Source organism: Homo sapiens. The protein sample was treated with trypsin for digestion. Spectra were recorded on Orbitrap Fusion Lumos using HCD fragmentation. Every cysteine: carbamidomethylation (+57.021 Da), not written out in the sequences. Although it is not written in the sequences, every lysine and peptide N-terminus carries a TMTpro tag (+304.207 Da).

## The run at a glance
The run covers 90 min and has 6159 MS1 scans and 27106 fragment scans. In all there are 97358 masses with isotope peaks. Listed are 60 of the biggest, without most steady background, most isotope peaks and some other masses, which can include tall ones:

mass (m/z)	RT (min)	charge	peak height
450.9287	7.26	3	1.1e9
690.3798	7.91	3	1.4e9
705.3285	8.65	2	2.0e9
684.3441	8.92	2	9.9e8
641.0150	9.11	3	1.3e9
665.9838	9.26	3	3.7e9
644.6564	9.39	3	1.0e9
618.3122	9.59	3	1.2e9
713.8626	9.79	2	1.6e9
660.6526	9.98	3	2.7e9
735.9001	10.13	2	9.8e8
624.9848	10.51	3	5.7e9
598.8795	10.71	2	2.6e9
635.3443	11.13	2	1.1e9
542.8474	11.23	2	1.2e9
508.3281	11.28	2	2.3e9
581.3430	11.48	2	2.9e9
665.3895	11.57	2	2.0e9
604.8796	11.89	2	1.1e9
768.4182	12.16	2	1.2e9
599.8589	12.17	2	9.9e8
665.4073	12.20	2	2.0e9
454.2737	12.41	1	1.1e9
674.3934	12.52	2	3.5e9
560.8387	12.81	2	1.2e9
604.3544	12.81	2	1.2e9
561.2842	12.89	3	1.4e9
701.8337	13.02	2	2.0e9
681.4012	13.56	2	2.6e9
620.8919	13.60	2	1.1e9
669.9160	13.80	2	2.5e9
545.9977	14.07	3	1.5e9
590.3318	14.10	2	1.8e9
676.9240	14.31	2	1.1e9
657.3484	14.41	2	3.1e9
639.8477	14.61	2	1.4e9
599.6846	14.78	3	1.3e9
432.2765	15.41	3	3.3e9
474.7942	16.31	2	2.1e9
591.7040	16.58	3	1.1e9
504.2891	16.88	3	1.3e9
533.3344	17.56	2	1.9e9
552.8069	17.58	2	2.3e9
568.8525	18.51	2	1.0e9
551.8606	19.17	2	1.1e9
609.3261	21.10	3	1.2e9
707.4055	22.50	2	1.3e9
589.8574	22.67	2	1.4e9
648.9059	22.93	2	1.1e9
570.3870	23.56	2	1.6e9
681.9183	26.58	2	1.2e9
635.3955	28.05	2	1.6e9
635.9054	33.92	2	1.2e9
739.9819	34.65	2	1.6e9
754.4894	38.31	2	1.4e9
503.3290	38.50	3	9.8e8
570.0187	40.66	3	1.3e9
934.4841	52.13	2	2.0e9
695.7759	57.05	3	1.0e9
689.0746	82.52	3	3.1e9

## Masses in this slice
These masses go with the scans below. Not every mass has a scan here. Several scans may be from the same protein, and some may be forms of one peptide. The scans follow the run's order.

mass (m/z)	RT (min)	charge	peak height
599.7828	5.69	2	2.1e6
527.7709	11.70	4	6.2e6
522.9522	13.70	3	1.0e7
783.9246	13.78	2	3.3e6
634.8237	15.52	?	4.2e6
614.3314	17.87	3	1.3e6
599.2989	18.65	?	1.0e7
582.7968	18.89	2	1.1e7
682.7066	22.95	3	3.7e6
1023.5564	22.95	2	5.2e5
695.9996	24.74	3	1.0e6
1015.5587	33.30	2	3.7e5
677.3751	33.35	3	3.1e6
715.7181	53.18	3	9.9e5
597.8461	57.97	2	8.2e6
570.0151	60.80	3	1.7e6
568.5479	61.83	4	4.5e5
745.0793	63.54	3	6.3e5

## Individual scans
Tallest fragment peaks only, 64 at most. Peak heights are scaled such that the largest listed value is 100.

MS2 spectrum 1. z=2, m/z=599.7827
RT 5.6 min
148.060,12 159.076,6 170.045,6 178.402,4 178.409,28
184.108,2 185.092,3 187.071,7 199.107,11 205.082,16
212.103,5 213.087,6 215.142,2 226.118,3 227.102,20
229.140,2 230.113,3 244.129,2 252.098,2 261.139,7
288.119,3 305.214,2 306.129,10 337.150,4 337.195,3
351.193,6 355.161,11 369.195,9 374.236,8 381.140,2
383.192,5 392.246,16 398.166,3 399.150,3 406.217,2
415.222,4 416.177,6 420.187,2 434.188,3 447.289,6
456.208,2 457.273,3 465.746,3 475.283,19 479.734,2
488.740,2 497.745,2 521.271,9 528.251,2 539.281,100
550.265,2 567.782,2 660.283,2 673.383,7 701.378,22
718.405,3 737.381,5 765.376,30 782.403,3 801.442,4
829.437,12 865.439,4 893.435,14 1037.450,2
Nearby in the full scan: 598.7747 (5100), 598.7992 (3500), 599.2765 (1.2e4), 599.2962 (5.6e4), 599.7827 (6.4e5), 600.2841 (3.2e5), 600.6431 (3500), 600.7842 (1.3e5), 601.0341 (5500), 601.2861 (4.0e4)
Peak labels: 148.060 = y1, 205.082 = y2, 306.129 = y3, 434.188 = y4, 660.283 = y6, 392.246 = b1, 539.281 = b2, 765.376 = b4, 893.435 = b5, 187.071 = y2-H2O, 288.119 = y3-H2O, 416.177 = y4-H2O, 475.283 = b2-CH4SO, 521.271 = b2-H2O, 701.378 = b4-CH4SO, 829.437 = b5-CH4SO, 737.381 = a4, 865.439 = a5, 567.782 = precursor-CH4SO²⁺, 159.076 = internal TG, 199.107 = internal PE-CO, 212.103 = internal QT-H2O, 227.102 = internal PE, 230.113 = internal QT, 337.150 = internal PEQ-H2O, 355.161 = internal PEQ, 456.208 = internal PEQT, 305.214 = intact tag
Plausible peptides:
#1 SM[Oxidation]PEQTGE [99%]

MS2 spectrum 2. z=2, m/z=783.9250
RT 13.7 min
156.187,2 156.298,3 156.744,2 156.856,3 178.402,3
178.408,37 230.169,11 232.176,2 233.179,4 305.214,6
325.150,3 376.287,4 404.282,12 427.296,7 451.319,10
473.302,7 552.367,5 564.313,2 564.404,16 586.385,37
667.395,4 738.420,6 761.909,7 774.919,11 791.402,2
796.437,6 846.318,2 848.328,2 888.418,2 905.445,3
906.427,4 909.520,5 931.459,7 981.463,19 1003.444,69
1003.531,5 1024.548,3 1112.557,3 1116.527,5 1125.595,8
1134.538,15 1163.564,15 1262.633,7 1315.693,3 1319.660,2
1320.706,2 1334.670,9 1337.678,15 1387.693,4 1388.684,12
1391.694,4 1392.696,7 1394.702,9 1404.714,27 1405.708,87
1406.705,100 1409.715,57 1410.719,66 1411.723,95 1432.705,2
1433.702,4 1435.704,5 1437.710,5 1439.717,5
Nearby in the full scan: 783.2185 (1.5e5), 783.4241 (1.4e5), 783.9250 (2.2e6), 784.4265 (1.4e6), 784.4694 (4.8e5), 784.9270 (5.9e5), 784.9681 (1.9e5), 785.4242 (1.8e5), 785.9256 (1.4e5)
Peak labels: 451.319 = y1, 564.404 = y2, 1003.531 = y6, 1163.564 = y7, 404.282 = b1, 564.313 = b2, 1003.444 = b6, 1116.527 = b7, 376.287 = a1, 774.919 = precursor-H2O²⁺, 305.214 = intact tag
Plausible peptides:
#1 VCSTNDLK with a sodium ion in place of a proton (+21.982 Da) (unlocalised) [90%]

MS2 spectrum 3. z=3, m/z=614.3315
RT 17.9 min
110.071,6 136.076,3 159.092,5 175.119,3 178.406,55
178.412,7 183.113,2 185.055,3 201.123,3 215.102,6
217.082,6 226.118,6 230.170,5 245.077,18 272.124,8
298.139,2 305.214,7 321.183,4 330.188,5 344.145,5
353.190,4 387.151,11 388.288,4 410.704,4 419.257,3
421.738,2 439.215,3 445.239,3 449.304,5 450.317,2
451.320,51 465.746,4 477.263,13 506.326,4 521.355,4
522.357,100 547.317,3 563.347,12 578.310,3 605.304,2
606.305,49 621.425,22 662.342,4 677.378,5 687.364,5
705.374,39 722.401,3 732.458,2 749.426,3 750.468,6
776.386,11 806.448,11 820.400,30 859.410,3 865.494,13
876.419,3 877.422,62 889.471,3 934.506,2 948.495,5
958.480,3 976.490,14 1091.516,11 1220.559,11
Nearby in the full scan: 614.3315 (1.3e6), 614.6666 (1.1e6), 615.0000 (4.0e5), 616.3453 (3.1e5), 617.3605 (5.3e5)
Peak labels: 451.320 = y1, 522.357 = y2, 621.425 = y3, 750.468 = y4, 865.494 = y5, 477.263 = b2, 606.305 = b3, 705.374 = b4, 820.400 = b5, 877.422 = b6, 976.490 = b7, 1091.516 = b8, 1220.559 = b9, 732.458 = y4-H2O, 687.364 = b4-H2O, 859.410 = b6-H2O, 958.480 = b7-H2O, 578.310 = a3, 677.378 = a4, 948.495 = a7, 215.102 = internal VD, 217.082 = internal DE-CO, 245.077 = internal DE, 272.124 = internal VDG, 344.145 = internal DEV, 387.151 = internal DGVD, 305.214 = intact tag
Plausible peptides:
#1 GDEVDGVDEVAK [99%]

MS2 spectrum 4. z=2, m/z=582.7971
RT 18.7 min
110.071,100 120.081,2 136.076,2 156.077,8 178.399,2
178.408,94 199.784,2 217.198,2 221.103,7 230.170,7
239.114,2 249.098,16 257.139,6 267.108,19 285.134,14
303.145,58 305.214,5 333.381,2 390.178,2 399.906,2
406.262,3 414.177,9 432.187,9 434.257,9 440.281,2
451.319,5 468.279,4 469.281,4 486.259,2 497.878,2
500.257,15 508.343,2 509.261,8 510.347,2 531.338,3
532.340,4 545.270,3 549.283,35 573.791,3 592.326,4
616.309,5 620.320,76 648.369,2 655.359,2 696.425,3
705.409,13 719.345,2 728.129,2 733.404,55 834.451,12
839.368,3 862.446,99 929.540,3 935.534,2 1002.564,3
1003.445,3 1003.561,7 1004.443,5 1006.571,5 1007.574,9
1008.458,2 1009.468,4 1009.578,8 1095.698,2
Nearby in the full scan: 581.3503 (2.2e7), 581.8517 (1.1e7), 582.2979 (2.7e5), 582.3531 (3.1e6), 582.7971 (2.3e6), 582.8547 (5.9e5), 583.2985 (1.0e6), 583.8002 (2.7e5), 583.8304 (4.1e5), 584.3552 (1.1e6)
Peak labels: 303.145 = y2, 432.187 = y3, 545.270 = y4, 616.309 = y5, 434.257 = b1, 549.283 = b2, 620.320 = b3, 733.404 = b4, 862.446 = b5, 500.257 = b6²⁺, 285.134 = y2-H2O, 414.177 = y3-H2O, 406.262 = a1, 592.326 = a3, 705.409 = a4, 834.451 = a5, 573.791 = precursor-H2O²⁺, 239.114 = internal EH-CO, 249.098 = internal EH-H2O, 267.108 = internal EH, 110.071 = imm. H, 120.081 = imm. F, 305.214 = intact tag
Plausible peptides:
#1 EDAIEHF [99%]

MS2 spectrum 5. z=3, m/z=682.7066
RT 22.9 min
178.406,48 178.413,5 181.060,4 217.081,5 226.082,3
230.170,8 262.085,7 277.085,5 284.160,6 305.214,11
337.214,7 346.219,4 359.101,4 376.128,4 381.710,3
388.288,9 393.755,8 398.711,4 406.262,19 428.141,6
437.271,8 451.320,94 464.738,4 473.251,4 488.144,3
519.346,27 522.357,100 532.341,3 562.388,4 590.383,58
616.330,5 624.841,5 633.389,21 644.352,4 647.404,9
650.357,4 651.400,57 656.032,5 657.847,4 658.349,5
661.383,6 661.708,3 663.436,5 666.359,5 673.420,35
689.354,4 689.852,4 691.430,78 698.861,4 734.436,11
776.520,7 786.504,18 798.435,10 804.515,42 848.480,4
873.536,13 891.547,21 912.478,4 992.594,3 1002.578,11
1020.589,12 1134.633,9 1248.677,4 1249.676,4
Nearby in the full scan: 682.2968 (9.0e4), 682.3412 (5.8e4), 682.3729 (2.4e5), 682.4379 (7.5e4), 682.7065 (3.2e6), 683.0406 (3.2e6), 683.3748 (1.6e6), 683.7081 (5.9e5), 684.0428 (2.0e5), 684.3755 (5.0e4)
Peak labels: 451.320 = y1, 522.357 = y2, 651.400 = y3, 798.435 = y4, 912.478 = y5, 406.262 = b1, 519.346 = b2, 590.383 = b3, 691.430 = b4, 804.515 = b5, 891.547 = b6, 1020.589 = b7, 1134.633 = b8, 1248.677 = b9, 633.389 = y3-H2O, 734.436 = y4-CH4SO, 848.480 = y5-CH4SO, 673.420 = b4-H2O, 786.504 = b5-H2O, 873.536 = b6-H2O, 1002.578 = b7-H2O, 562.388 = a3, 663.436 = a4, 776.520 = a5, 992.594 = a7, 217.081 = internal SE, 262.085 = internal NM[Oxidation], 277.085 = internal M[Oxidation]E, 376.128 = internal NNM[Oxidation], 305.214 = intact tag, 1249.676 = b9 iso1
Plausible peptides:
#1 TLATLSENNM[Oxidation]EAK [99%]

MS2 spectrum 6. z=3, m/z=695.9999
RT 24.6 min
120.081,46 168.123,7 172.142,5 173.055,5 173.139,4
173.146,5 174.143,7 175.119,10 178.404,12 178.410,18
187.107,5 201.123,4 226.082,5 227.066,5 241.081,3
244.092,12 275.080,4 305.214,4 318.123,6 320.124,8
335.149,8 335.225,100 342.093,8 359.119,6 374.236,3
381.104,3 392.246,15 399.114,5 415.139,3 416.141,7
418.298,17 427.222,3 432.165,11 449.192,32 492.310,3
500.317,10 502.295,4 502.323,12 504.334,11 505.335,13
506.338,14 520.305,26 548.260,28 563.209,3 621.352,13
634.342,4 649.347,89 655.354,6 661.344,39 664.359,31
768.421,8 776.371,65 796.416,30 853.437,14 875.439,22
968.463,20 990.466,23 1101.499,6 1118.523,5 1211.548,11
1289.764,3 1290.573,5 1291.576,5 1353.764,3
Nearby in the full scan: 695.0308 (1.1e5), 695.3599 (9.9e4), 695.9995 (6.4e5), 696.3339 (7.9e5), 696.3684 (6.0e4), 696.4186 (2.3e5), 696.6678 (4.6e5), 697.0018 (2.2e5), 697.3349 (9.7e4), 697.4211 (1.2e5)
Peak labels: 175.119 = y1, 335.149 = y2, 449.192 = y3, 548.260 = y4, 661.344 = y5, 776.371 = y6, 875.439 = y7, 990.466 = y8, 1118.523 = y9, 1290.573 = y11, 392.246 = b1, 520.305 = b2, 649.347 = b3, 796.416 = b4, 853.437 = b5, 968.463 = b6, 1211.548 = b8, 318.123 = y2-NH3, 432.165 = y3-NH3, 1101.499 = y9-NH3, 502.295 = b2-H2O, 492.310 = a2, 621.352 = a3, 768.421 = a4, 173.055 = internal GD, 244.092 = internal DQ, 275.080 = internal NC, 320.124 = internal FGD, 359.119 = internal DQD, 416.141 = internal GDQD, 120.081 = imm. F, 305.214 = intact tag, 1291.576 = y11 iso1
Plausible peptides:
#1 SQEFGDQDVDLVNCR [99%]

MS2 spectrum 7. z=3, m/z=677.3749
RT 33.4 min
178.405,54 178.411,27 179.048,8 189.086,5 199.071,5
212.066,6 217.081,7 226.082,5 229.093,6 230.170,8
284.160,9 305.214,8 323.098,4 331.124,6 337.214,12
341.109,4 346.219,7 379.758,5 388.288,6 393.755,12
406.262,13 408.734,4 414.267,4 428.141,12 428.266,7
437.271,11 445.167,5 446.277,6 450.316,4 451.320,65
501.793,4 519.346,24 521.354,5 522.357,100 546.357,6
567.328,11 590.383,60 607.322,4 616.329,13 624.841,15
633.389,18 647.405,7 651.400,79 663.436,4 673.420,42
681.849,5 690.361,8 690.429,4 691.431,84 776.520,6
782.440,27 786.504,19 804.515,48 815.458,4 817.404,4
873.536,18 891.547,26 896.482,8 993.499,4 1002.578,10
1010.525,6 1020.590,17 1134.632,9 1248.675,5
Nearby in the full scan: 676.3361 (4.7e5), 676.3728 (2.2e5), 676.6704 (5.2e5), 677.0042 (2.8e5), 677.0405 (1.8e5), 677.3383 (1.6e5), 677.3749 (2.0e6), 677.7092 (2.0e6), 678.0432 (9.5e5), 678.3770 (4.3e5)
Compared with scan 5, the neutral mass is about 16.00 Da lighter. Recurring here: that scan's b5, b6, b7, b8, b9, y1, y2 and y3. Moved by the same mass: that scan's y4 to 782.440, y5 to 896.482.
Peak labels: 451.320 = y1, 522.357 = y2, 651.400 = y3, 782.440 = y4, 896.482 = y5, 1010.525 = y6, 406.262 = b1, 519.346 = b2, 590.383 = b3, 691.431 = b4, 804.515 = b5, 891.547 = b6, 1020.590 = b7, 1134.632 = b8, 1248.675 = b9, 633.389 = y3-H2O, 993.499 = y6-NH3, 673.420 = b4-H2O, 786.504 = b5-H2O, 873.536 = b6-H2O, 1002.578 = b7-H2O, 663.436 = a4, 776.520 = a5, 189.086 = internal SE-CO, 199.071 = internal SE-H2O, 217.081 = internal SE, 229.093 = internal NN, 331.124 = internal SEN, 445.167 = internal SENN, 305.214 = intact tag
Plausible peptides:
#1 TLATLSENNMEAK [99%]

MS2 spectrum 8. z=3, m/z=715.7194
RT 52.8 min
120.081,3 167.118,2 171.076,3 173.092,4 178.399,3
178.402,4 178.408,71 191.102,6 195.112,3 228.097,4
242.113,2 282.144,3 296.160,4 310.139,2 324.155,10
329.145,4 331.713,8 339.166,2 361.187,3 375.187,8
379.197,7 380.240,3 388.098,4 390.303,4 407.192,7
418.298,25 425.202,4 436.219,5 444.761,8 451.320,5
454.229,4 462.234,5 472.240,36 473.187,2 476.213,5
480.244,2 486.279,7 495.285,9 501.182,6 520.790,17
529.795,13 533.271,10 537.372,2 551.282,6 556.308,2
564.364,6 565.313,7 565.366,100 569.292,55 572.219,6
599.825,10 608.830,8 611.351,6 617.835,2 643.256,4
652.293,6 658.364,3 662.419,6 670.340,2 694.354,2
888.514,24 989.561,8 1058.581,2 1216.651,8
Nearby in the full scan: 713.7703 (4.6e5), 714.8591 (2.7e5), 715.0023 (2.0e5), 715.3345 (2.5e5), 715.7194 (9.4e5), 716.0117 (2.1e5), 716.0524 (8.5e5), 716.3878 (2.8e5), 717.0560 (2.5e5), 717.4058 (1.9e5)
Peak labels: 191.102 = y2, 375.187 = y4, 472.240 = y5, 569.292 = y6, 670.340 = y7, 418.298 = b1, 565.366 = b2, 662.419 = b3, 888.514 = b5, 989.561 = b6, 173.092 = y2-H2O, 454.229 = y5-H2O, 551.282 = y6-H2O, 1058.581 = b7-H2O, 1216.651 = b9-H2O, 390.303 = a1, 537.372 = a2, 167.118 = internal PP-CO, 195.112 = internal PP, 282.144 = internal PPS, 296.160 = internal TPP, 324.155 = internal PPE, 379.197 = internal PPPS, 425.202 = internal PPET, 480.244 = internal PPPST, 120.081 = imm. F
Plausible peptides:
#1 IFPPETSASVAATPPPSTA [99%]

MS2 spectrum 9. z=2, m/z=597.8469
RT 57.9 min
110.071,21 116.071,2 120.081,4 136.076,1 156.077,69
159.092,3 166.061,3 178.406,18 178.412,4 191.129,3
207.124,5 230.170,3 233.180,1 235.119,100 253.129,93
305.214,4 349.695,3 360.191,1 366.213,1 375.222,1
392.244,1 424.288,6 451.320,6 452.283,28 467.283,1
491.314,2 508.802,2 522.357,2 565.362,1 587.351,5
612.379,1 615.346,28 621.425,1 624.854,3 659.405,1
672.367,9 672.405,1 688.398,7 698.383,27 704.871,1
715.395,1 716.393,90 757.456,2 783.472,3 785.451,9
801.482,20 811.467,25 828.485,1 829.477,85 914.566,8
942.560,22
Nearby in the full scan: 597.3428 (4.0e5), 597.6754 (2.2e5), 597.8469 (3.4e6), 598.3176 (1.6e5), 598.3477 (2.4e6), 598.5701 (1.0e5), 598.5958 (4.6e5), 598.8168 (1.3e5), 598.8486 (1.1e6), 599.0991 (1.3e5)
Peak labels: 156.077 = y1, 253.129 = y2, 366.213 = y3, 452.283 = b1, 615.346 = b2, 716.393 = b3, 829.477 = b4, 942.560 = b5, 235.119 = y2-H2O, 698.383 = b3-H2O, 811.467 = b4-H2O, 424.288 = a1, 587.351 = a2, 688.398 = a3, 801.482 = a4, 914.566 = a5, 110.071 = imm. H, 120.081 = imm. F, 136.076 = imm. Y, 305.214 = intact tag
Plausible peptides:
#1 FYTLIPH [99%]

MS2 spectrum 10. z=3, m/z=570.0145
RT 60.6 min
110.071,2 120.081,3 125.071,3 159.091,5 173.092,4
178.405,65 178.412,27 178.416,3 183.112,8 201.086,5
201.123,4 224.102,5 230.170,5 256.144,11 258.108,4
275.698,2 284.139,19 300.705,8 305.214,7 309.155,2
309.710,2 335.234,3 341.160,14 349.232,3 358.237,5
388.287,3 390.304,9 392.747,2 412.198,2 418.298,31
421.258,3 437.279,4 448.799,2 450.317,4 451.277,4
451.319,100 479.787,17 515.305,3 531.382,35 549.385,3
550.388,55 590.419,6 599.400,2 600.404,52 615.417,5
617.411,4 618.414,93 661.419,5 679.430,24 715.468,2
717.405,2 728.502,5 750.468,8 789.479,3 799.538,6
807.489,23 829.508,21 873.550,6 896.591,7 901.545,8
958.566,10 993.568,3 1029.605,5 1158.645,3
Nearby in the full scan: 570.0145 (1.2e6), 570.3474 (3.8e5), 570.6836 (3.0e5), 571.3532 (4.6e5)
Peak labels: 451.319 = y1, 550.388 = y2, 275.698 = y2²⁺, 679.430 = y3, 750.468 = y4, 807.489 = y5, 993.568 = y6, 418.298 = b1, 531.382 = b2, 618.414 = b3, 715.468 = b4, 901.545 = b5, 958.566 = b6, 1029.605 = b7, 1158.645 = b8, 661.419 = y3-H2O, 789.479 = y5-H2O, 600.404 = b3-H2O, 390.304 = a1, 590.419 = a3, 873.550 = a5, 173.092 = internal AE-CO, 183.112 = internal LS-H2O, 201.086 = internal AE, 201.123 = internal LS, 256.144 = internal PW-CO, 258.108 = internal GAE, 284.139 = internal PW, 341.160 = internal PWG, 412.198 = internal PWGA, 159.091 = imm. W, 305.214 = intact tag
Plausible peptides:
#1 ILSPWGAEVK [99%]

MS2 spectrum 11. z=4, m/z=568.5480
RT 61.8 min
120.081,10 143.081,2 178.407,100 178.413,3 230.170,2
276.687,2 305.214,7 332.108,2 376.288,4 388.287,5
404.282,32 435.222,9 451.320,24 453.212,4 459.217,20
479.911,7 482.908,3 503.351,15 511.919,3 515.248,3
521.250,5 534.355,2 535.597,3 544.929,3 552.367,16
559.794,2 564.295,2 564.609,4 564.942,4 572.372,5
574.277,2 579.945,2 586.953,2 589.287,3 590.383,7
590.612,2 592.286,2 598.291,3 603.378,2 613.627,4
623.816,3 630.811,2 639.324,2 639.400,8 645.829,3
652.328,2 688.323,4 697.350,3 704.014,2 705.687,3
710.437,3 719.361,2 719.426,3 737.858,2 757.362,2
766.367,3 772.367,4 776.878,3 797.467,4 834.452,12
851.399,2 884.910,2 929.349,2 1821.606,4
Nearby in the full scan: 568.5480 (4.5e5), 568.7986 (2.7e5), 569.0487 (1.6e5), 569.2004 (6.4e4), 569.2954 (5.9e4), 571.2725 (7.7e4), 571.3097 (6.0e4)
Peak labels: 451.320 = y1, 552.367 = y2, 276.687 = y2²⁺, 639.400 = y3, 710.437 = y4, 797.467 = y5, 589.287 = y8²⁺, 645.829 = y9²⁺, 719.361 = y10²⁺, 776.878 = y11²⁺, 884.910 = y13²⁺, 404.282 = b1, 503.351 = b2, 590.383 = b3, 719.426 = b4, 834.452 = b5, 534.355 = y2-H2O, 572.372 = b3-H2O, 376.288 = a1, 564.295 = precursor-NH3⁴⁺, 332.108 = internal SED, 120.081 = imm. F, 305.214 = intact tag
Plausible peptides:
#1 VVSEDFLQDVSASTK with a calcium ion in place of two protons (+37.947 Da); the site is not settled [90%]

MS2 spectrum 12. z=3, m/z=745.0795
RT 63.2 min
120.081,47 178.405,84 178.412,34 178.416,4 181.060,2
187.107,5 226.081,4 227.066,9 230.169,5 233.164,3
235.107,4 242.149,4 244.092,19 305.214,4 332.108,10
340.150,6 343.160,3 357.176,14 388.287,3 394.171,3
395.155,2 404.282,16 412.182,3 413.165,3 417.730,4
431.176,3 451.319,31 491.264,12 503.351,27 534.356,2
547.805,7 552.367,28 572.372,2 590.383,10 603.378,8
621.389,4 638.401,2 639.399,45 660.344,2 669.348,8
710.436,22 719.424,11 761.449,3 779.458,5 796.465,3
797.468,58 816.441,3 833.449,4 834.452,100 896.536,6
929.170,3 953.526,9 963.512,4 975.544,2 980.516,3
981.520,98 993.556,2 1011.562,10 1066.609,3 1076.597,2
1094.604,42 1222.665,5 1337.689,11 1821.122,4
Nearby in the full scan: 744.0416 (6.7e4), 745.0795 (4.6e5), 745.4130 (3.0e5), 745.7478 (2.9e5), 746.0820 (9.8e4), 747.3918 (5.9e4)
Compared with scan 11, this peptide measures about 37.95 Da lighter. The peaks in common include scan 11's b3, b4, b5, y1, y2, y3, y4 and y5.
Peak labels: 451.319 = y1, 552.367 = y2, 639.399 = y3, 710.436 = y4, 797.468 = y5, 896.536 = y6, 1011.562 = y7, 404.282 = b1, 503.351 = b2, 590.383 = b3, 719.424 = b4, 834.452 = b5, 981.520 = b6, 1094.604 = b7, 1222.665 = b8, 1337.689 = b9, 534.356 = y2-H2O, 621.389 = y3-H2O, 779.458 = y5-H2O, 993.556 = y7-H2O, 572.372 = b3-H2O, 816.441 = b5-H2O, 963.512 = b6-H2O, 1076.597 = b7-H2O, 953.526 = a6, 1066.609 = a7, 187.107 = internal VS, 242.149 = internal LQ, 244.092 = internal QD, 332.108 = internal SED, 343.160 = internal QDV, 357.176 = internal LQD, 431.176 = internal VSED, 120.081 = imm. F, 305.214 = intact tag
Plausible peptides:
#1 VVSEDFLQDVSASTK [99%]

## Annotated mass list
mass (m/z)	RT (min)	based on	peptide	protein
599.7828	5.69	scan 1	SM[Oxidation]PEQTGE	RPL30
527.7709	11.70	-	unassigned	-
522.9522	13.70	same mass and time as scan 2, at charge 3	VCSTNDLK, carrying a sodium ion in place of a proton (+21.982 Da) at an undetermined site	PARP1
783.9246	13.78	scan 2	VCSTNDLK + a sodium ion in place of a proton (+21.982 Da) (site open)	PARP1
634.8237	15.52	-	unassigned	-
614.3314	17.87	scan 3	GDEVDGVDEVAK	PARP1
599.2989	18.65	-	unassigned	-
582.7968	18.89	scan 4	EDAIEHF	PARP1
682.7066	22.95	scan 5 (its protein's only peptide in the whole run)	TLATLSENNM[Oxidation]EAK	MRPL46 (rests on one peptide)
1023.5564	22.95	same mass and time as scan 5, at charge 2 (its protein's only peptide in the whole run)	TLATLSENNM[Oxidation]EAK	MRPL46 (rests on one peptide)
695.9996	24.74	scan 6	SQEFGDQDVDLVNCR	KDM3B
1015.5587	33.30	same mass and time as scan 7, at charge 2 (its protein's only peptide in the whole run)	TLATLSENNMEAK	MRPL46 (rests on one peptide)
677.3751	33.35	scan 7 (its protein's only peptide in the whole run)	TLATLSENNMEAK	MRPL46 (rests on one peptide)
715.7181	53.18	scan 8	IFPPETSASVAATPPPSTA	PARP1
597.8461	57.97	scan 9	FYTLIPH	PARP1
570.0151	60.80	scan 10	ILSPWGAEVK	PARP1
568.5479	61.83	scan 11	VVSEDFLQDVSASTK with a calcium ion in place of two protons (+37.947 Da); the site is not settled	PARP1
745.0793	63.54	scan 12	VVSEDFLQDVSASTK	PARP1

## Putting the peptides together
- Scans 2, 3, 4, 8, 9, 10, 11 and 12: 7 peptides of Poly [ADP-ribose] polymerase 1 (PARP1, P09874). These scans cover residues 210-221, 255-262, 356-374, 453-467, 477-486, 608-614 and 736-742 of its 1014 residues.